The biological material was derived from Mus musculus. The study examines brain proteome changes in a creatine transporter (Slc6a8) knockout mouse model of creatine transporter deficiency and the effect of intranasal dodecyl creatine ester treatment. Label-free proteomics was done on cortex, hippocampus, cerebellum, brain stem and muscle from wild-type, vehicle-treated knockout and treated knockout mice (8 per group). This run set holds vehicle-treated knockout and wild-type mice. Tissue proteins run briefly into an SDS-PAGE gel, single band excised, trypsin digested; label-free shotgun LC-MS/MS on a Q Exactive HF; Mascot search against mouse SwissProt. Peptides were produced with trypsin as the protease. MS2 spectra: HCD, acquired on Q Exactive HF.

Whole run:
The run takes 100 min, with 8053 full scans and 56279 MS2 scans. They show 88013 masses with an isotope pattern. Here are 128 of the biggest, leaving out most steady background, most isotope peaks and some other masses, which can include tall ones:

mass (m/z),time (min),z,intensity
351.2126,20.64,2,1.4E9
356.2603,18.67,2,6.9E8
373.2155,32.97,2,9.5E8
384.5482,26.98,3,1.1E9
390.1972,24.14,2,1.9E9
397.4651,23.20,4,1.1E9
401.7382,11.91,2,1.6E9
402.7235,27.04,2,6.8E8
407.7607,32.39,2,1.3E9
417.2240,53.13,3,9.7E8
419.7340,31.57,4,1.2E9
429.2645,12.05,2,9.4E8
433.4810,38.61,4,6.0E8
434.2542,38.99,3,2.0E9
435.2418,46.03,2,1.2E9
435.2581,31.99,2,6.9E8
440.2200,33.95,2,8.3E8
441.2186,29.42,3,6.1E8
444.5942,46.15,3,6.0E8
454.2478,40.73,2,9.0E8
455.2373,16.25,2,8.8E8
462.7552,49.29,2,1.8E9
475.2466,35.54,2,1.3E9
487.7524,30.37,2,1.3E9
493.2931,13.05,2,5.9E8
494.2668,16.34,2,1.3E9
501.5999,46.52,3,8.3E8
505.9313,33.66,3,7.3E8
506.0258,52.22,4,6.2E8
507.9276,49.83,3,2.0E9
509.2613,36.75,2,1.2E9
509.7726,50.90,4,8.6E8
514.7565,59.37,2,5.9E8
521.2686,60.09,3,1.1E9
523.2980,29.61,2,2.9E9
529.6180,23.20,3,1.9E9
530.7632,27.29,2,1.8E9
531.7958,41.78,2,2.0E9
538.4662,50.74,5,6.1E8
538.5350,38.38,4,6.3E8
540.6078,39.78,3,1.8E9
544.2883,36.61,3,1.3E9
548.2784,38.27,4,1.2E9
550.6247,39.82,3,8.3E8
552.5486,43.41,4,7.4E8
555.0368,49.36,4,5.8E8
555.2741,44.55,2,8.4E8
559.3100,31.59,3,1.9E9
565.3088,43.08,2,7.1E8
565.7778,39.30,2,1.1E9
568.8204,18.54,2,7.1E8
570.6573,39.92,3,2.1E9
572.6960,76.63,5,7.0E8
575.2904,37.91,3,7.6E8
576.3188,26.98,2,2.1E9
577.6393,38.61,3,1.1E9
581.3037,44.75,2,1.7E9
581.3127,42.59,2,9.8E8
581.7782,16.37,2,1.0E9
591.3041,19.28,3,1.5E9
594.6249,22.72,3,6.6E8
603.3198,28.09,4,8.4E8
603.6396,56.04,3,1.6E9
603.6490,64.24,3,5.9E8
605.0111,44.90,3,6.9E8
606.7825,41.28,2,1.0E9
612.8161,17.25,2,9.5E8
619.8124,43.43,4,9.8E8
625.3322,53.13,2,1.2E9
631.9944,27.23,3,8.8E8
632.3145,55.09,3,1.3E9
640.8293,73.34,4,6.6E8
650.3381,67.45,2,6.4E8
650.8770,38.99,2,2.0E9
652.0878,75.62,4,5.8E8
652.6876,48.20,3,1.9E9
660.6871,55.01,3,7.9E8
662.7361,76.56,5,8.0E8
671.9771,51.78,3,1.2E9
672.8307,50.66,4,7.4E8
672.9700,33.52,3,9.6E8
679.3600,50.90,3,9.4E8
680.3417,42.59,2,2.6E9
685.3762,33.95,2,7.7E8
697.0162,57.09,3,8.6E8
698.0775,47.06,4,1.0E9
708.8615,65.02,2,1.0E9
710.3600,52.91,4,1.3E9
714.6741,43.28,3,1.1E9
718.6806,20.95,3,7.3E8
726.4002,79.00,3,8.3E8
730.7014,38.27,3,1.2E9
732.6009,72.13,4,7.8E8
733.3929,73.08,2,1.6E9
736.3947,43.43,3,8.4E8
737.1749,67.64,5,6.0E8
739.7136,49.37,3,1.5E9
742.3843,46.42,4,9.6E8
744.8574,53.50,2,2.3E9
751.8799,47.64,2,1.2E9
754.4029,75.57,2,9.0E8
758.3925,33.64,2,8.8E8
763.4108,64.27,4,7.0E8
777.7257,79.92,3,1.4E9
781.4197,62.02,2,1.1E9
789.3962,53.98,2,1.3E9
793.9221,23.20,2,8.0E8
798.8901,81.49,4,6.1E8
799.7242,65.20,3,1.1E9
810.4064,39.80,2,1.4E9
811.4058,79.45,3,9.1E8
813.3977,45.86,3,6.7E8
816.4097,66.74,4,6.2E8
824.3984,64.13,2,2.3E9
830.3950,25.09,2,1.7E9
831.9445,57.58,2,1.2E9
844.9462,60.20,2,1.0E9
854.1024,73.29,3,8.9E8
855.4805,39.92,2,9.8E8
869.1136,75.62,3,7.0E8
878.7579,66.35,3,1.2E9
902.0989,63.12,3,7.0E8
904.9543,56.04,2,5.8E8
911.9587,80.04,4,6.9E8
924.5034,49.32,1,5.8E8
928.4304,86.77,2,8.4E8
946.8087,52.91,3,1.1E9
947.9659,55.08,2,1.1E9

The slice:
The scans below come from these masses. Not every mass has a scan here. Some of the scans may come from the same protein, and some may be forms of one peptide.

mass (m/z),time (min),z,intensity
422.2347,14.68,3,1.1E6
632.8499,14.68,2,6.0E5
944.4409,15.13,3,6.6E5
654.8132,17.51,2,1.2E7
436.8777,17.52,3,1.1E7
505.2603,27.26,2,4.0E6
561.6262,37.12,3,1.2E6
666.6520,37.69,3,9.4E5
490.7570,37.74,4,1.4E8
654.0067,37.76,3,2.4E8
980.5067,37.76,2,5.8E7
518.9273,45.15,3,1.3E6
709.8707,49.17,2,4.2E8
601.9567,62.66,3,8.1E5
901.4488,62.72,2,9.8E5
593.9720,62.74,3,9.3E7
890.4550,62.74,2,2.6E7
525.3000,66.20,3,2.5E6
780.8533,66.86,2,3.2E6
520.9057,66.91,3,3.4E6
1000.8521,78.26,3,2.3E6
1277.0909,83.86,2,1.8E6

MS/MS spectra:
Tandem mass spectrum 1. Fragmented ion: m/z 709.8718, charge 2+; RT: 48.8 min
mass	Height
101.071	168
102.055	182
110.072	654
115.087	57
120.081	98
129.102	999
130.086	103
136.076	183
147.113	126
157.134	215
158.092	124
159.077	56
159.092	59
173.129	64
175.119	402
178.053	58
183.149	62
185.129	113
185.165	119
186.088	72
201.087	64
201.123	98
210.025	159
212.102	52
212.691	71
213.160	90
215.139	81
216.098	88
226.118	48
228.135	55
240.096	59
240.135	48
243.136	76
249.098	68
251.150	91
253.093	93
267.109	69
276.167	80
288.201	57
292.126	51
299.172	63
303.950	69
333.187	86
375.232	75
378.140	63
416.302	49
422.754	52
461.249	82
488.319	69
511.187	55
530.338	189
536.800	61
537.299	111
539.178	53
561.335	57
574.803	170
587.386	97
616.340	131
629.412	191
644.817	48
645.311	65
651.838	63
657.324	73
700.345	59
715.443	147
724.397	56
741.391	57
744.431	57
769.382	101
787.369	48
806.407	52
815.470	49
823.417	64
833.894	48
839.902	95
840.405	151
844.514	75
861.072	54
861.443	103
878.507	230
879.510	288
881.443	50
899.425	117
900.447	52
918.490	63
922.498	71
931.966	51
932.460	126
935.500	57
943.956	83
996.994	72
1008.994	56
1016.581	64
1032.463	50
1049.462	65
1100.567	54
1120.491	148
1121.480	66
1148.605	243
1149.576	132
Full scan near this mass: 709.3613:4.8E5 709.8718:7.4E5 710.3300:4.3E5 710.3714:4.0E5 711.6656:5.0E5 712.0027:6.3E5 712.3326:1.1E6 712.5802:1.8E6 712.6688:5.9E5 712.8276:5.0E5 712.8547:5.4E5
Peptide call: ALGQNPTQAEVLR and a sodium ion in place of a proton (+21.982 Da), position not fixed by the fragments
ID confidence: 40%
Not ruled out: -
Protein: Myosin light chain 3 (Myl3, P09542), if the peptide is right
Explained peaks: y1 (175.12), a2 (157.13), immonium Q (101.07), y1-NH3 (158.09), b2 (185.13), y8 (935.50), y2 (288.20), b10 (1032.46), b9 (881.44)

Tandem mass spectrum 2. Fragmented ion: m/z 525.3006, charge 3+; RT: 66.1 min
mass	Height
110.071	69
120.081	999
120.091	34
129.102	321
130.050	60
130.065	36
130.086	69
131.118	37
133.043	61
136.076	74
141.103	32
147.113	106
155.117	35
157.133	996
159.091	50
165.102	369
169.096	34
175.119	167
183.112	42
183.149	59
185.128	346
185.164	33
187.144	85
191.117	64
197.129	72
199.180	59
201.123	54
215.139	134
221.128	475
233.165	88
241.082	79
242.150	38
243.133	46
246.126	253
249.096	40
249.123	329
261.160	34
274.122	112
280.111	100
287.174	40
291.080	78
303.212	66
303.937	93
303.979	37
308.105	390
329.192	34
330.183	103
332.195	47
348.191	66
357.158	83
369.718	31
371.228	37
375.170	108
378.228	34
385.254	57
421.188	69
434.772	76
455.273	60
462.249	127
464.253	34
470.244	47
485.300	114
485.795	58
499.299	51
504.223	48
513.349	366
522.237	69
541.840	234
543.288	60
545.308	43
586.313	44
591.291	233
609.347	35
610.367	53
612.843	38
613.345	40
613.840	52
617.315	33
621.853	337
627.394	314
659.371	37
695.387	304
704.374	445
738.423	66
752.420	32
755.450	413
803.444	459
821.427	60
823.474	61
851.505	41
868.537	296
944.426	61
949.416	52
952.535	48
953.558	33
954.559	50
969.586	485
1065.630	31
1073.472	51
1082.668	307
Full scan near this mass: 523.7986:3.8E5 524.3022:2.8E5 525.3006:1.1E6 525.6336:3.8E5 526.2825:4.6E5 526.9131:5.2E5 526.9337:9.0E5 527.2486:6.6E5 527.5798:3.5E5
Peptide call: ALFC[+57.0215]LTLQNPLRK
ID confidence: 99%
Not ruled out: -
Protein: Voltage-dependent L-type calcium channel subunit alpha-1S (Cacna1s, Q02789)
Explained peaks: immonium F (120.08), a2 (157.13), y8 (969.59), y6 (755.45), int FC[+57.0215] (308.11), y4 (513.35), b2 (185.13), y10++ (621.85), y1-H2O (129.10), y5 (627.39), y9 (1082.67), y11++ (695.39), y7 (868.54), int C[+57.0215]L-CO (246.13), y9++ (541.84), int LT (215.14), y8++ (485.30), int C[+57.0215]L (274.12), int C[+57.0215]LT (375.17), y1 (147.11), int FC[+57.0215]-CO (280.11), int LF-CO (233.17), int LT-CO (187.14), int C[+57.0215]LT-H2O (357.16), y7++ (434.77), int LT-H2O (197.13), int LFC[+57.0215] (421.19), int FC[+57.0215]LT (522.24), y1-NH3 (130.09), y6-NH3 (738.42), y2 (303.21), immonium C(cam) (133.04), y5-NH3 (610.37), b3 (332.20), y7-NH3 (851.51), y10-NH3++ (613.35), y10-H2O++ (612.84), int LQ (242.15), int LF (261.16), y6++ (378.23), y9-NH3 (1065.63), y6-NH3++ (369.72)

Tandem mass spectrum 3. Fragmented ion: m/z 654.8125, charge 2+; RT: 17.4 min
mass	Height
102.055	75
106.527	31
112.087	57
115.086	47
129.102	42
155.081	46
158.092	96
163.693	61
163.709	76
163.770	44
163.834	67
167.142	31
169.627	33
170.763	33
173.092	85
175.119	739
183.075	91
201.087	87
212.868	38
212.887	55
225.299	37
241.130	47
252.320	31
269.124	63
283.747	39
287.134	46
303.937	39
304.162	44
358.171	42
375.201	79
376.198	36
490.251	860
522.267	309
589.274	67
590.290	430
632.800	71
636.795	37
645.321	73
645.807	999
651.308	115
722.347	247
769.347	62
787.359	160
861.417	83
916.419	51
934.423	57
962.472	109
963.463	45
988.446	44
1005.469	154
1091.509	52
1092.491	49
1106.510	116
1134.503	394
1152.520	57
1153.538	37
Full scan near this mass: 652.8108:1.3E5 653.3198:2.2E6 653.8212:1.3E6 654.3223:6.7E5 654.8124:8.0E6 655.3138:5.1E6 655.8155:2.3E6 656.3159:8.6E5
Peptide call: EAETRAEFAER
ID confidence: 99%
Not ruled out: -
Protein: Tropomyosin alpha-1 chain (Tpm1, P58771) (or a close relative)
Explained peaks: precursor-H2O++ (645.81), y8++ (490.25), y1 (175.12), y10++ (590.29), b10 (1134.50), y4 (522.27), y6 (722.35), b7 (787.36), b9 (1005.47), a10 (1106.51), y5 (651.31), y8-NH3 (962.47), y1-NH3 (158.09), b2-H2O (183.08), b2 (201.09), a2 (173.09), y7-NH3 (861.42), y3 (375.20), a1 (102.06), b7-H2O (769.35), immonium R-NH3 (112.09), b8 (934.42), y9-NH3 (1091.51), b8-H2O (916.42), y2-NH3 (287.13), b9-NH3 (988.45), y2 (304.16), y3-NH3 (358.17)

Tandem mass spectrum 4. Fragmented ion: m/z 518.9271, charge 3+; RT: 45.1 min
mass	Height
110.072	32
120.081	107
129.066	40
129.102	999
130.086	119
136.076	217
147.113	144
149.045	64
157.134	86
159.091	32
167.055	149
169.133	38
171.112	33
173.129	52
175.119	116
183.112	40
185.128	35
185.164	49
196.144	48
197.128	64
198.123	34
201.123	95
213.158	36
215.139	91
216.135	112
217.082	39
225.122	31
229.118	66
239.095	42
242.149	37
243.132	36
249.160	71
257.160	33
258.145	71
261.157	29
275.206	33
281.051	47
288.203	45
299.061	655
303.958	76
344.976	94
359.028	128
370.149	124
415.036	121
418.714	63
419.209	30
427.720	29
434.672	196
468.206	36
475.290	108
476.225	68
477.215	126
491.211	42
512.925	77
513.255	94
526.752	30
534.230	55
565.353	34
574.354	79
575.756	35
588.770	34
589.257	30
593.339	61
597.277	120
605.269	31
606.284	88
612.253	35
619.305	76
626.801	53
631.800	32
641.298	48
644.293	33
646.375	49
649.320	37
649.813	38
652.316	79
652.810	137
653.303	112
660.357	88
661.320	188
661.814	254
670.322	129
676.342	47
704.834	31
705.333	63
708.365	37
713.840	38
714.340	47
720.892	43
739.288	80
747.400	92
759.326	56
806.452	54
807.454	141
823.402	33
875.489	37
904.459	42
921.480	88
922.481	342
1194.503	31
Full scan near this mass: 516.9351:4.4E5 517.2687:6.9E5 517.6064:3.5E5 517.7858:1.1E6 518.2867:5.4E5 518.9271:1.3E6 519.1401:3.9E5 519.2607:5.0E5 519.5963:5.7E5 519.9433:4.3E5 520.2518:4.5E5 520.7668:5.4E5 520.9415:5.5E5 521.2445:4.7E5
Peptide call: SKQLEDELVSLQK with a calcium ion in place of two protons (+37.947 Da); the site is not settled
ID confidence: 90%
Not ruled out: -
Protein: Tropomyosin alpha-1 chain (Tpm1, P58771)
Explained peaks: y1-H2O (129.10), y11-NH3++ (661.81), b7++ (434.67), y11-H2O++ (661.32), y1 (147.11), y11++ (670.32), b6++ (370.15), y1-NH3 (130.09), b2 (216.14), y4 (475.29), precursor-NH3+++ (513.26), b6 (739.29), y5 (574.35), precursor-H2O+++ (512.93), y2-NH3 (258.15), y8-H2O++ (476.23), b8++ (491.21), b10-NH3++ (575.76), b2-H2O (198.12), y2-H2O (257.16), b11-H2O++ (631.80), b12++ (704.83)

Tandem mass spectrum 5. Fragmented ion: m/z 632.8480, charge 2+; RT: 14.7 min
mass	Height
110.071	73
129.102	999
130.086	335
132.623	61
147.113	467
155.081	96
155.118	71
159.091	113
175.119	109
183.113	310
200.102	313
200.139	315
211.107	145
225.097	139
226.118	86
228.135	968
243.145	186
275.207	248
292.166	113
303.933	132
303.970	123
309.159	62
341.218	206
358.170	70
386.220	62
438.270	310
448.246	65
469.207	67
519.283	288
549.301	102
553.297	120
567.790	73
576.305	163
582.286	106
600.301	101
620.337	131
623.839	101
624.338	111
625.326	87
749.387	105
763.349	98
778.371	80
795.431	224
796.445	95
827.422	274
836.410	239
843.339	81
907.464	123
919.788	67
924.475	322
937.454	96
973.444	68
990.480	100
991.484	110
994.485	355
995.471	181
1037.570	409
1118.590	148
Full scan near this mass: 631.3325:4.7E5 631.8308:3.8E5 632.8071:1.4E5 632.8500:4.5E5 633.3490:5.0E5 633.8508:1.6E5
Peptide call: LNLENKDYKK
ID confidence: 99%
Not ruled out: -
Protein: Bifunctional glutamate/proline--tRNA ligase (Eprs1, Q8CGC7)
Explained peaks: y1-H2O (129.10), b2 (228.14), y1 (147.11), y8 (1037.57), y1-NH3 (130.09), y7 (924.48), a2 (200.14), y3 (438.27), y8++ (519.28), b7 (827.42), y2 (275.21), y6 (795.43), b3 (341.22), int NK (243.15), y9++ (576.31), b9 (1118.59), b2-NH3 (211.11), y4 (553.30), int YK (292.17), precursor-NH3++ (624.34), b8 M+1 (991.48), precursor-H2O++ (623.84), b8 (990.48), y9-NH3++ (567.79), int NKD (358.17)

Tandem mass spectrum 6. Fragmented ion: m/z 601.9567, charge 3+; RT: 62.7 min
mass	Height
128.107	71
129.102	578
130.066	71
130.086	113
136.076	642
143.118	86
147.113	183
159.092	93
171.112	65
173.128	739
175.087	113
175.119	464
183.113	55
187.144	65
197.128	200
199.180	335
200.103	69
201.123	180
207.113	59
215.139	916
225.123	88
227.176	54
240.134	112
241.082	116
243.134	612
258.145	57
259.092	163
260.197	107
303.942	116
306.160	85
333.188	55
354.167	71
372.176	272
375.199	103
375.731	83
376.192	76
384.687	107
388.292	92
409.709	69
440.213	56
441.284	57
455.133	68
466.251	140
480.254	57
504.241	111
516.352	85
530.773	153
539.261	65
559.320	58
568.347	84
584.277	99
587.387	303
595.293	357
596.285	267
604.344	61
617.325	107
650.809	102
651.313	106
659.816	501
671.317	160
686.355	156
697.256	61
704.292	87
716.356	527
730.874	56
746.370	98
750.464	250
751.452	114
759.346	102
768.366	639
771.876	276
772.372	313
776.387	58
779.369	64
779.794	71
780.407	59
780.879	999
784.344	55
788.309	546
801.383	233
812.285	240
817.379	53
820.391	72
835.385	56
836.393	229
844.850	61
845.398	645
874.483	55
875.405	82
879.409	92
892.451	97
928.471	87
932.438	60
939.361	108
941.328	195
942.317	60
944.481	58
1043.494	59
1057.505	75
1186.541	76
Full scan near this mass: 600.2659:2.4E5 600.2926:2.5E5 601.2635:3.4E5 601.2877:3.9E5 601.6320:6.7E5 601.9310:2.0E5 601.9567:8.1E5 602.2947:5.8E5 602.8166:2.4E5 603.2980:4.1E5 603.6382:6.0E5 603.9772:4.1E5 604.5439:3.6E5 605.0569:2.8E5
Peptide call: SIDDLEDELYAQKLK with an aluminium ion in place of three protons (+23.958 Da); the site is not settled
ID confidence: 75%
Not ruled out: -
Protein: Tropomyosin alpha-1 chain (Tpm1, P58771), if the peptide is right
Explained peaks: a2 (173.13), immonium Y (136.08), y1-H2O (129.10), y5 (587.39), precursor-NH3+++ (596.29), y6 (750.46), b7 (812.29), b8 (941.33), y1 (147.11), b2 (201.12), y1-NH3 (130.09), y2 (260.20), y3 (388.29), y4 (516.35), y6++ (375.73), b14-H2O++ (820.39), b4 (455.13), b6 (697.26), int AQKL (441.28), b2-H2O (183.11)

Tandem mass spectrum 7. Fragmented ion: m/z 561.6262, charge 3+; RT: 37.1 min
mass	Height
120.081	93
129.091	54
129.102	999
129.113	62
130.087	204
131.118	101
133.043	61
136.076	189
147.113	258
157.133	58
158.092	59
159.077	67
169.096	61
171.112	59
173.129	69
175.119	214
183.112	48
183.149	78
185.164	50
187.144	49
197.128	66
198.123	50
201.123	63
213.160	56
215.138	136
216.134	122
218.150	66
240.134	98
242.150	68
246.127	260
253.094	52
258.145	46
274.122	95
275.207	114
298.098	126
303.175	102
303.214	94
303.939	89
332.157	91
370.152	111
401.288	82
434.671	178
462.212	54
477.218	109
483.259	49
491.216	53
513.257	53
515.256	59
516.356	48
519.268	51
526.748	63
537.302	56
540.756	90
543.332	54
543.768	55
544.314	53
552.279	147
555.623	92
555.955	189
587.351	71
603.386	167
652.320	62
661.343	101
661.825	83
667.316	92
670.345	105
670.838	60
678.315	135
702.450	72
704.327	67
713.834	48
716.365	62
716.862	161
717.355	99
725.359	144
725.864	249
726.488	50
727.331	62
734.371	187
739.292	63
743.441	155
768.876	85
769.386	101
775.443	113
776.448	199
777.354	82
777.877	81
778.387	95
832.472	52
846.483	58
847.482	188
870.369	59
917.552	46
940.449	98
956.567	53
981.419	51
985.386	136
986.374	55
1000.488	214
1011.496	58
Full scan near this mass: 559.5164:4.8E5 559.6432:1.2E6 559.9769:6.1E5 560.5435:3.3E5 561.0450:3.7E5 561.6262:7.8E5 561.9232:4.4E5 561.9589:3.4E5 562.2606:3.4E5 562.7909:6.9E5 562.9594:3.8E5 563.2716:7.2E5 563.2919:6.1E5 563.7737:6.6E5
Against scan 4, this peptide measures about 128.10 Da heavier. The peaks in common include scan 4's b2, b6, b6++, b7++, b8++ and y1. Moved by the same mass, divided by the ion's charge: scan 4's b12++ to 768.88 (b13++ here), y4 to 603.39 (y5 here), y5 to 702.45 (y6 here), y11++ to 734.37 (y12++ here).
Peptide call: SKQLEDELVSLQKK with a calcium ion in place of two protons (+37.947 Da); the site is not settled
ID confidence: 90%
Not ruled out: -
Protein: Tropomyosin alpha-1 chain (Tpm1, P58771)
Explained peaks: y1-H2O (129.10), y1 (147.11), y12-NH3++ (725.86), y1-NH3 (130.09), precursor-NH3+++ (555.96), y12++ (734.37), b7++ (434.67), y5 (603.39), y12-H2O++ (725.36), b2 (216.13), y2 (275.21), b6++ (370.15), y11++ (670.35), y11-H2O++ (661.34), precursor-H2O+++ (555.62), b13++ (768.88), y11-NH3++ (661.83), y6 (702.45), b6 (739.29), b8++ (491.22), b8 (981.42), b2-H2O (198.12), y4 (516.36)

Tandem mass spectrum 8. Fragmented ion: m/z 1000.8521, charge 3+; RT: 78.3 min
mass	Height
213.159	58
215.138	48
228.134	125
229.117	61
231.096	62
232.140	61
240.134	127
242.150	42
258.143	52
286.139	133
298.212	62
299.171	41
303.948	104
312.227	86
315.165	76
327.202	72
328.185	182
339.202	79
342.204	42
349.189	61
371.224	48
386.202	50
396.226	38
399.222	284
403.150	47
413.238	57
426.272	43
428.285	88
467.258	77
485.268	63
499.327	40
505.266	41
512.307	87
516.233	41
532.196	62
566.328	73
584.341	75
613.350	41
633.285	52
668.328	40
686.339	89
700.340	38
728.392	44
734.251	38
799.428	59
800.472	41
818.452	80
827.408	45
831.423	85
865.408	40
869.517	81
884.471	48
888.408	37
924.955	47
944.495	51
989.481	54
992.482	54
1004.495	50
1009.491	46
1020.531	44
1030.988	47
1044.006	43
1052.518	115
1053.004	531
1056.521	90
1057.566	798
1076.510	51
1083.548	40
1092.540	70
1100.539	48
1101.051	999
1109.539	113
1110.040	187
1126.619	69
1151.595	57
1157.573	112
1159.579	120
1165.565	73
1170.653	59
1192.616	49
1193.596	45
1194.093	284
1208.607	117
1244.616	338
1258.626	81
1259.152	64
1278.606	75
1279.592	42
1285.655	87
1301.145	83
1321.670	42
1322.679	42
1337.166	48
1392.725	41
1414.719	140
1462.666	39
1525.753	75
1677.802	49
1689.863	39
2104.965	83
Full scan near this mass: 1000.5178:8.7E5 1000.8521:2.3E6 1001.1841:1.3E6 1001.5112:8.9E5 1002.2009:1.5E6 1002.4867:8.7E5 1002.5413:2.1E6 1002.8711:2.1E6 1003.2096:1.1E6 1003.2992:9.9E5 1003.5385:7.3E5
Peptide call: no reliable match

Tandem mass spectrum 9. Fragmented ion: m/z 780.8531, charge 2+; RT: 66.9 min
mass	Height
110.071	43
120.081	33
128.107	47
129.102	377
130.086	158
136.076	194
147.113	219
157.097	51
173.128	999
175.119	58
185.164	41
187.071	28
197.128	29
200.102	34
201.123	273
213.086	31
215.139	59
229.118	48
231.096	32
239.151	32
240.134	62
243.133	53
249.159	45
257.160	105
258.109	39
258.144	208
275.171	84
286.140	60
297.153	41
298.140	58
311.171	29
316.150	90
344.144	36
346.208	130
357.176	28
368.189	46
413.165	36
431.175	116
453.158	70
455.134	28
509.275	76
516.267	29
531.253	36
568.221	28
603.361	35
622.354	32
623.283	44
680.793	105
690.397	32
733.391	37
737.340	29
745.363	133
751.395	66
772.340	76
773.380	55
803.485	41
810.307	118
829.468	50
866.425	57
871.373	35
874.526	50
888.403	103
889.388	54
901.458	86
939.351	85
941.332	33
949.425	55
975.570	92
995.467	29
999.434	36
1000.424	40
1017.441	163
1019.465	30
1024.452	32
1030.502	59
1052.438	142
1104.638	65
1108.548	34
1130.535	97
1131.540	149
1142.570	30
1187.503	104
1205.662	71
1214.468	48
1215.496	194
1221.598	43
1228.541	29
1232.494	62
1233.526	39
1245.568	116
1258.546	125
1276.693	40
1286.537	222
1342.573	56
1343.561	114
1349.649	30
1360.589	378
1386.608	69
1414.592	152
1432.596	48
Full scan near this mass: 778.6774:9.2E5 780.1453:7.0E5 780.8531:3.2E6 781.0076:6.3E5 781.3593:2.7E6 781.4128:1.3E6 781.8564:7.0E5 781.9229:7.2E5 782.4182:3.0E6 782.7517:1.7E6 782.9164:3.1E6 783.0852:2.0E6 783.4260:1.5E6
Peptide call: SIDDLEDELYAQK, carrying a sodium ion in place of a proton (+21.982 Da) at an undetermined site
ID confidence: 90%
Not ruled out: -
Protein: Tropomyosin alpha-1 chain (Tpm1, P58771)
Explained peaks: a2 (173.13), y11 (1360.59), y1-H2O (129.10), b2 (201.12), b11 (1286.54), y1 (147.11), y2-NH3 (258.14), b10 (1215.50), immonium Y (136.08), y8 (1017.44), y1-NH3 (130.09), b12 (1414.59), b9 (1052.44), y3 (346.21), a11 (1258.55), b7 (810.31), b4 (431.18), y10 (1245.57), y11-NH3 (1343.56), y2-H2O (257.16), y11++ (680.79), a10 (1187.50), y9 (1130.54), b3 (316.15), b8 (939.35), y2 (275.17), precursor-NH3++ (772.34), y4 (509.28), a12 (1386.61), y6 (751.40), int EL-CO (215.14), b3-H2O (298.14), y7 (866.43), y11-H2O (1342.57), int EL (243.13), int ID (229.12), y10++ (623.28), y8-NH3 (1000.42), y6-H2O (733.39), b4-H2O (413.17), y8-H2O (999.43), int IDD (344.14), int AQ (200.10), y5 (622.35), y10-NH3 (1228.54), y12++ (737.34)

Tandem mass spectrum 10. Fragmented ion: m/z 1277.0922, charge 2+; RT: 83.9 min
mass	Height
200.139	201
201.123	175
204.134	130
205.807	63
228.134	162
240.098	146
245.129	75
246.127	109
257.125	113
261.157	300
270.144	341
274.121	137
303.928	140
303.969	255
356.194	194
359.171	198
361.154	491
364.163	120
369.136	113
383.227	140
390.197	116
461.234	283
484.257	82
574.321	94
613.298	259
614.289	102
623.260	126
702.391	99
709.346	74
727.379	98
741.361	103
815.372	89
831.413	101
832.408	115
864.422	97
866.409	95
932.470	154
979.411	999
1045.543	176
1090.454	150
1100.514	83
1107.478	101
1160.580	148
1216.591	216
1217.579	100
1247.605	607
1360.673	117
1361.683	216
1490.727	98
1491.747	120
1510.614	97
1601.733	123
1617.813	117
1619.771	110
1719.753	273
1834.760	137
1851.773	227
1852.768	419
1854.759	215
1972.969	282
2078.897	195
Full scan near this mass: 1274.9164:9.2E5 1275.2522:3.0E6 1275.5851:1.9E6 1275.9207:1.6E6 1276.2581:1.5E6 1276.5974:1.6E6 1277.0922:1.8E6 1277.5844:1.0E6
Peptide call: SLC[+57.0215]IPFNPLC[+57.0215]ELQPGAMC[+57.0215]VC[+57.0215]GK as its M+2 isotope
ID confidence: 85%
Not ruled out: -
Protein: Bifunctional glutamate/proline--tRNA ligase (Eprs1, Q8CGC7)
Explained peaks: y9 (979.41), b3 (361.15), y15 (1719.75), int PLC[+57.0215]EL (613.30), int PFN (359.17), b2 (201.12), y10-NH3 (1090.45), y2 (204.13), y5 (623.26), y3 (364.16), b7 (832.41), int PLC[+57.0215]ELQ (741.36), y10 (1107.48), b7-NH3 (815.37), int LC[+57.0215]IP (484.26)

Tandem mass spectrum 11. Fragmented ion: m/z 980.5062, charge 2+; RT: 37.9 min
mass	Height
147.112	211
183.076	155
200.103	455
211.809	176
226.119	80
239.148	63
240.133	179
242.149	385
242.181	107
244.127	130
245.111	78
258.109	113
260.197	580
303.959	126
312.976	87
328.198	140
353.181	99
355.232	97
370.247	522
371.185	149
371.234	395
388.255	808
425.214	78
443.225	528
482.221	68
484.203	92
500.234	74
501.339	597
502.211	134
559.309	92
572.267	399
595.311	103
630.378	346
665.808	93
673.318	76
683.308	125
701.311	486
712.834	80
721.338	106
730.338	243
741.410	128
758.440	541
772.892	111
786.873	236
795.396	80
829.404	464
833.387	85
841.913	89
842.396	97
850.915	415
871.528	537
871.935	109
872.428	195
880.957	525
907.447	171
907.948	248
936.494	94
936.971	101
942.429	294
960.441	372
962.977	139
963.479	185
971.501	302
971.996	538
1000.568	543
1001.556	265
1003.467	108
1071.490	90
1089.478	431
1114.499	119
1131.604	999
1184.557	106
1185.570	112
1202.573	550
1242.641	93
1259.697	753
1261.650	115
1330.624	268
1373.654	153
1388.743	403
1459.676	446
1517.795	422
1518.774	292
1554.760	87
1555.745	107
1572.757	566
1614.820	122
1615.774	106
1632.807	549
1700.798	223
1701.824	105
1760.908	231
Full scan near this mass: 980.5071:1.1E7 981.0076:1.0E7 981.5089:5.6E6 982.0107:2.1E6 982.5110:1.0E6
Peptide call: AQKDEEKMEIQEIQLK
ID confidence: 99%
Not ruled out: -
Protein: Tropomyosin alpha-1 chain (Tpm1, P58771)
Explained peaks: y9 (1131.60), y3 (388.26), y10 (1259.70), y4 (501.34), y2 (260.20), b13 (1572.76), b10 (1202.57), y13 (1632.81), y8 (1000.57), y6 (758.44), precursor-NH3++ (972.00), y7 (871.53), b4 (443.23), y14++ (880.96), y3-H2O (370.25), b6 (701.31), b7 (829.40), b2 (200.10), b12 (1459.68), b9 (1089.48), y12 (1517.80), b14++ (850.92), y11 (1388.74), b5 (572.27), y3-NH3 (371.23), int IQ (242.15), b8 (960.44), y5 (630.38), precursor-H2O++ (971.50), b8-H2O (942.43), b11 (1330.62), b15++ M+1 (907.95), b12++ (730.34), b13++ (786.87), y14 (1760.91), b14 (1700.80), y1 (147.11), b15++ (907.45), b2-NH3 (183.08), b3 (328.20), int KDEE (502.21), int KD (244.13), y6-NH3 (741.41), b6-H2O (683.31), y13-H2O (1614.82), int QE (258.11), b10-H2O M+1 (1185.57), b13-NH3 (1555.75), b12-H2O++ (721.34), b10-H2O (1184.56), y13-NH3 (1615.77), int IQL (355.23), b14-NH3++ (842.40), b9-H2O (1071.49), b14-H2O++ (841.91), b13-H2O (1554.76), b4-H2O (425.21), a6 (673.32), int EIQE (500.23)

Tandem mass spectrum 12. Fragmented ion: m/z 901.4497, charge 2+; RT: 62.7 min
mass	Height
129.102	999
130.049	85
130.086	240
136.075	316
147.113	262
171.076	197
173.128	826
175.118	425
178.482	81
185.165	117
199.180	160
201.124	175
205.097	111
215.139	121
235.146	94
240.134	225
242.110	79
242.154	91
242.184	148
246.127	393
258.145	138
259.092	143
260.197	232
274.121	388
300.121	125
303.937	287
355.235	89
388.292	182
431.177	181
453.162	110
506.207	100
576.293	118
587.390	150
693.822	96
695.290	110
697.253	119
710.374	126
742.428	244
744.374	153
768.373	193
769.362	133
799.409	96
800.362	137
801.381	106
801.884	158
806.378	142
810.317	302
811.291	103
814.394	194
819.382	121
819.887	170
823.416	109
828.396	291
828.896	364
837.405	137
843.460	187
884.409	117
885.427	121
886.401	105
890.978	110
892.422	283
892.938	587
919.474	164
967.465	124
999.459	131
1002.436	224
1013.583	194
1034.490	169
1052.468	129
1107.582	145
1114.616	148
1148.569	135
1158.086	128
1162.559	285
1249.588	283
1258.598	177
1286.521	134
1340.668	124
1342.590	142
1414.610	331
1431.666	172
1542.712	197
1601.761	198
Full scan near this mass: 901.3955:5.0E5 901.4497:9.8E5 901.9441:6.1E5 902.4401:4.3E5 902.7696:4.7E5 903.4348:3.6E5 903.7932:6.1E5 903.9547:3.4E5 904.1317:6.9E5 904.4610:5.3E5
Relative to scan 9, this peptide measures about 241.19 Da heavier. Shared peaks include that scan's b2, b4, b7, b11, b12 and y1. Moved by the same mass, divided by the ion's charge: that scan's y3 to 587.39 (y5 here), y11 to 1601.76 (y13 here), y11++ to 801.38 (y13++ here).
Peptide call: SIDDLEDELYAQKLK with a sodium ion in place of a proton (+21.982 Da); the site is not settled
ID confidence: 90%
Not ruled out: -
Protein: Tropomyosin alpha-1 chain (Tpm1, P58771)
Explained peaks: y1-H2O (129.10), a2 (173.13), precursor-NH3++ (892.94), b14++ M+1 (828.90), b12 (1414.61), immonium Y (136.08), b7 (810.32), b14++ (828.40), y1 (147.11), y1-NH3 (130.09), y2 (260.20), y13 (1601.76), b13 (1542.71), y3 (388.29), b4 (431.18), b2 (201.12), b14-NH3++ (819.89), y13++ M+1 (801.88), y5 (587.39), b11 (1286.52), b14-H2O++ (819.38), b6 (695.29), y13++ (801.38)

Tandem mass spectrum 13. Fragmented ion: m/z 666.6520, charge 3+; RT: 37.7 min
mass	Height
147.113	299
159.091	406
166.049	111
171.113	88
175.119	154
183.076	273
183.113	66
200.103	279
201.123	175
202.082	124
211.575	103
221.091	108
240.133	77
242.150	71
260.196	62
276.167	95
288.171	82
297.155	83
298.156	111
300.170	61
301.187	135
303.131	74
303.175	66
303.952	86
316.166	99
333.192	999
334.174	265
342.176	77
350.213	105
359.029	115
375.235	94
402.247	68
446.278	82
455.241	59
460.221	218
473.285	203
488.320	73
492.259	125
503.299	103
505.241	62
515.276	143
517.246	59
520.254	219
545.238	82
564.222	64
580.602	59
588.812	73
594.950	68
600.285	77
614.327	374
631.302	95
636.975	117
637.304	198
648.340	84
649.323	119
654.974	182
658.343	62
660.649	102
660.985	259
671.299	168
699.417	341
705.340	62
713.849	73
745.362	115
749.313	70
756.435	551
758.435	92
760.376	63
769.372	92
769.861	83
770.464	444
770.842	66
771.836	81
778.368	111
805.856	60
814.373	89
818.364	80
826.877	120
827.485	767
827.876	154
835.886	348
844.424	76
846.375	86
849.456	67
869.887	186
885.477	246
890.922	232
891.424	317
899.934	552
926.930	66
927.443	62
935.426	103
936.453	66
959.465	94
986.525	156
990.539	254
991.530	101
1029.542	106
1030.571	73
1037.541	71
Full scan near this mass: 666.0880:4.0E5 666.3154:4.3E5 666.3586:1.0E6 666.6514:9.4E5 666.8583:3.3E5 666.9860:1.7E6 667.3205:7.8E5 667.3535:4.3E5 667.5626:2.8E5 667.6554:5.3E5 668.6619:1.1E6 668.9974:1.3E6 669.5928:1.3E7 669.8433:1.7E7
Against scan 11, this peptide measures about 37.94 Da heavier. Recurring here: scan 11's b2, y1 and y2. Shifted by that mass, divided by the ion's charge: that scan's b12++ to 749.31, b13++ to 805.86, b14++ to 869.89, y14++ to 899.93.
Peptide call: AQKDEEKMEIQEIQLK + a calcium ion in place of two protons (+37.947 Da) (site open)
ID confidence: 90%
Not ruled out: -
Protein: Tropomyosin alpha-1 chain (Tpm1, P58771)
Explained peaks: y14++ (899.93), y13++ (835.89), y14-NH3++ (891.42), y1 (147.11), b2 (200.10), b2-NH3 (183.08), precursor-NH3+++ (660.99), y14-H2O++ (890.92), b14++ (869.89), y13-H2O++ (826.88), y10++ (649.32), y12++ (778.37), precursor-H2O+++ (660.65), y12-H2O++ (769.37), y12-NH3++ (769.86), y11++ (713.85), b12++ (749.31), y11-NH3++ (705.34), y2 (260.20), b13++ (805.86), y7++ (455.24)

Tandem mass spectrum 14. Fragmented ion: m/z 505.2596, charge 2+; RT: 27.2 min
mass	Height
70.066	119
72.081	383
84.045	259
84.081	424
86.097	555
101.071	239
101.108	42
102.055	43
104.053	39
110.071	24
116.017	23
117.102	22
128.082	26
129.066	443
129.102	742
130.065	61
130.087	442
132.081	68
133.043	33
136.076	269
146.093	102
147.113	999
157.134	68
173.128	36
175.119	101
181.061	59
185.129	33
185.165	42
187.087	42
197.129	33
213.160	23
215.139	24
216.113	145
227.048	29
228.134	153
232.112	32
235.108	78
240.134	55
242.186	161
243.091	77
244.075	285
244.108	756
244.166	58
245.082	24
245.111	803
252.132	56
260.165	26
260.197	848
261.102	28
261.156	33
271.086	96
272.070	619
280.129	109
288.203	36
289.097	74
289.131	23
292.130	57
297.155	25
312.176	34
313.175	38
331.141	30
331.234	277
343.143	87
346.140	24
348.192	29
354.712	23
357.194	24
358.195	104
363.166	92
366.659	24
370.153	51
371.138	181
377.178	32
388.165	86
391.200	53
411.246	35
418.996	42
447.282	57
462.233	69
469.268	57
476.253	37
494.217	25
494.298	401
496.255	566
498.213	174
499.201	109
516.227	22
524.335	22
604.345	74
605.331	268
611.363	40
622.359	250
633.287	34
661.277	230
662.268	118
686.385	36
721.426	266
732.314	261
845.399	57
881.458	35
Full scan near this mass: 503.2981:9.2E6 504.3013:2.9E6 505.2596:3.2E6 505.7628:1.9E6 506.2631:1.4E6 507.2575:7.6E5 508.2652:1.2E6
Peptide call: QC[+57.0215]VQYALK
ID confidence: 99%
Not ruled out: -
Protein: Voltage-dependent L-type calcium channel subunit alpha-1S (Cacna1s, Q02789)
Explained peaks: y1 (147.11), y2 (260.20), y1-H2O (129.10), b2-NH3 (272.07), precursor-H2O++ (496.26), immonium L/I (86.10), y1-NH3 (130.09), immonium K-NH3 (84.08), y4 (494.30), immonium V (72.08), y3 (331.23), immonium Y (136.08), y5-NH3 (605.33), y6 (721.43), b6-H2O (732.31), immonium Q-NH3 (84.05), y5 (622.36), a1 (101.07), b5-H2O (661.28), b3-NH3 (371.14), b4-H2O (498.21), y2-H2O (242.19), int VQ (228.13), b4-NH3 (499.20), b2-H2O (271.09), int QYA (363.17), b3 (388.17), int YA (235.11), b2 (289.10), int VQYA (462.23), int AL-CO (157.13), int QY (292.13), b7-H2O (845.40), int VQY (391.20), b3-H2O (370.15), immonium K (101.11), int QYAL (476.25), y7 (881.46), immonium C(cam) (133.04), int AL (185.13), int YAL (348.19), a2 (261.10), b4 (516.23)

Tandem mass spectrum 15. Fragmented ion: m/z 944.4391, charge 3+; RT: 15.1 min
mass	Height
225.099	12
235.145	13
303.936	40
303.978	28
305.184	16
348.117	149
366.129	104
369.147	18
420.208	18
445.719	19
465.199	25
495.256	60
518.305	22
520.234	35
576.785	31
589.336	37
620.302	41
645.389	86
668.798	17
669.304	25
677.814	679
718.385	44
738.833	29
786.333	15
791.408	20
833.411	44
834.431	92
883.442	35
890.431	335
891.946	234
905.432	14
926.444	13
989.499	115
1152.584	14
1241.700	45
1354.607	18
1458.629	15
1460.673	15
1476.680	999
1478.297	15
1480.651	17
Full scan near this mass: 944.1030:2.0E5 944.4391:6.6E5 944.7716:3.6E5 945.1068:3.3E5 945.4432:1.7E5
Peptide call: DGYMPSQYNSQNWEARLMLERSR
ID confidence: 25%
Not ruled out: -
Explained peaks: y6 (791.41)

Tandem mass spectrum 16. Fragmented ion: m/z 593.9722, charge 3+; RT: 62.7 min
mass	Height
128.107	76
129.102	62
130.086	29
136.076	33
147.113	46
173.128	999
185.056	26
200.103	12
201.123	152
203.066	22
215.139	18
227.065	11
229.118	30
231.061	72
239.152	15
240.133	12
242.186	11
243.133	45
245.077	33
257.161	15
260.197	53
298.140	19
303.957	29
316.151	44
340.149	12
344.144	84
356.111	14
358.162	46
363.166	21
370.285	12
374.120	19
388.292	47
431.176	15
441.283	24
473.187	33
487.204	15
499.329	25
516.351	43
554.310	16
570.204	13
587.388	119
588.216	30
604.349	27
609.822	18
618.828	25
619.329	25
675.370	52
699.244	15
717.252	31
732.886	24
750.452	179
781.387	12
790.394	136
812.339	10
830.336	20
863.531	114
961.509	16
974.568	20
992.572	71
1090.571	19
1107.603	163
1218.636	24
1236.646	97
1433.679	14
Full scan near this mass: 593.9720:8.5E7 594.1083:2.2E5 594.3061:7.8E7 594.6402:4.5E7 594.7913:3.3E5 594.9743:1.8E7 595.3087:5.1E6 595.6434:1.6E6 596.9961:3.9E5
Relative to scan 12, the neutral mass is about 21.99 Da lighter. The peaks in common include that scan's b2, b4, y1, y2, y3 and y5. Moved by the same mass, divided by the ion's charge: scan 12's y13++ to 790.39.
Peptide call: SIDDLEDELYAQKLK
ID confidence: 99%
Not ruled out: -
Protein: Tropomyosin alpha-1 chain (Tpm1, P58771)
Explained peaks: a2 (173.13), y6 (750.45), y9 (1107.60), b2 (201.12), y13++ (790.39), y5 (587.39), y7 (863.53), y10 (1236.65), int IDD (344.14), int DD (231.06), y8 (992.57), y1-H2O (129.10), y2 (260.20), y11++ (675.37), y3 (388.29), y1 (147.11), int DLE (358.16), int LE (243.13), b3 (316.15), y4 (516.35), immonium Y (136.08), int DDLE (473.19), int ED (245.08), int ID (229.12), y1-NH3 (130.09), y10++ M+1 (619.33), y4-NH3 (499.33), y10++ (618.83), y12++ (732.89), y10-H2O (1218.64), int AQKL (441.28), int DD-CO (203.07), int YAQ (363.17), y8-H2O (974.57), int EDE (374.12), y9-NH3 (1090.57), b3-H2O (298.14), y10-H2O++ (609.82), int LE-CO (215.14), y9++ (554.31), b4 (431.18), int QK (257.16), int LEDE (487.20), int EDE-H2O (356.11), int AQ (200.10), int DLE-H2O (340.15), y13-H2O++ (781.39), y2-H2O (242.19), int ED-H2O (227.07)

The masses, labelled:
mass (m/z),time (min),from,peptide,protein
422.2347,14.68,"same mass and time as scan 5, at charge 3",LNLENKDYKK,Eprs1
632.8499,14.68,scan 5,LNLENKDYKK,Eprs1
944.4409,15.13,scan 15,DGYMPSQYNSQNWEARLMLERSR (only a guess),-
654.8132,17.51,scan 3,EAETRAEFAER,Tpm1 (or a close relative)
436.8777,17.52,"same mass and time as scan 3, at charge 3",EAETRAEFAER,Tpm1 (or a close relative)
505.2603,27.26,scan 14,QC[+57.0215]VQYALK,Cacna1s
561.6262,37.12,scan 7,SKQLEDELVSLQKK with a calcium ion in place of two protons (+37.947 Da) (unlocalised),Tpm1
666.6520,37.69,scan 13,"AQKDEEKMEIQEIQLK plus a calcium ion in place of two protons (+37.947 Da), site not determined",Tpm1
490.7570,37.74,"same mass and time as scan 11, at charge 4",AQKDEEKMEIQEIQLK,Tpm1
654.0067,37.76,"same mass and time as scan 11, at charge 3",AQKDEEKMEIQEIQLK,Tpm1
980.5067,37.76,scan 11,AQKDEEKMEIQEIQLK,Tpm1
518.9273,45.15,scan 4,SKQLEDELVSLQK with a calcium ion in place of two protons (+37.947 Da) (unlocalised),Tpm1
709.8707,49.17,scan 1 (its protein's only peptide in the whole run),ALGQNPTQAEVLR with a sodium ion in place of a proton (+21.982 Da) (unlocalised) (only a guess),"Myl3, if the peptide is right (rests on one peptide)"
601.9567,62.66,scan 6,SIDDLEDELYAQKLK with an aluminium ion in place of three protons (+23.958 Da) (unlocalised) (uncertain),"Tpm1, if the peptide is right"
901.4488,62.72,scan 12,"SIDDLEDELYAQKLK, carrying a sodium ion in place of a proton (+21.982 Da) at an undetermined site",Tpm1
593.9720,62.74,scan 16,SIDDLEDELYAQKLK,Tpm1
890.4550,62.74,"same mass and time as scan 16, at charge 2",SIDDLEDELYAQKLK,Tpm1
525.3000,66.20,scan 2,ALFC[+57.0215]LTLQNPLRK,Cacna1s
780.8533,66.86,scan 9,SIDDLEDELYAQK with a sodium ion in place of a proton (+21.982 Da) (unlocalised),Tpm1
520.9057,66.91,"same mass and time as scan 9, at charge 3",SIDDLEDELYAQK with a sodium ion in place of a proton (+21.982 Da) (unlocalised),Tpm1
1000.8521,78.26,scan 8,not assigned,-
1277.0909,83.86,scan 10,SLC[+57.0215]IPFNPLC[+57.0215]ELQPGAMC[+57.0215]VC[+57.0215]GK as its M+2 isotope,Eprs1

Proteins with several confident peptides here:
- Scans 2 and 14: 2 peptides of Voltage-dependent L-type calcium channel subunit alpha-1S (Cacna1s, Q02789). These scans cover residues 30-42 and 1087-1094 of its 1852 residues.
- Scans 3, 4, 7, 9, 11, 12, 13 and 16: 6 peptides of Tropomyosin alpha-1 chain (Tpm1, P58771). These scans cover residues 36-49, 134-149, 234-244 and 252-266 of its 284 residues. 1 of the peptides could also come from a close relative. Scan 6 may belong here too.
- Scans 5 and 10: 2 peptides of Bifunctional glutamate/proline--tRNA ligase (Eprs1, Q8CGC7). These scans cover residues 594-603 and 1478-1499 of its 1512 residues.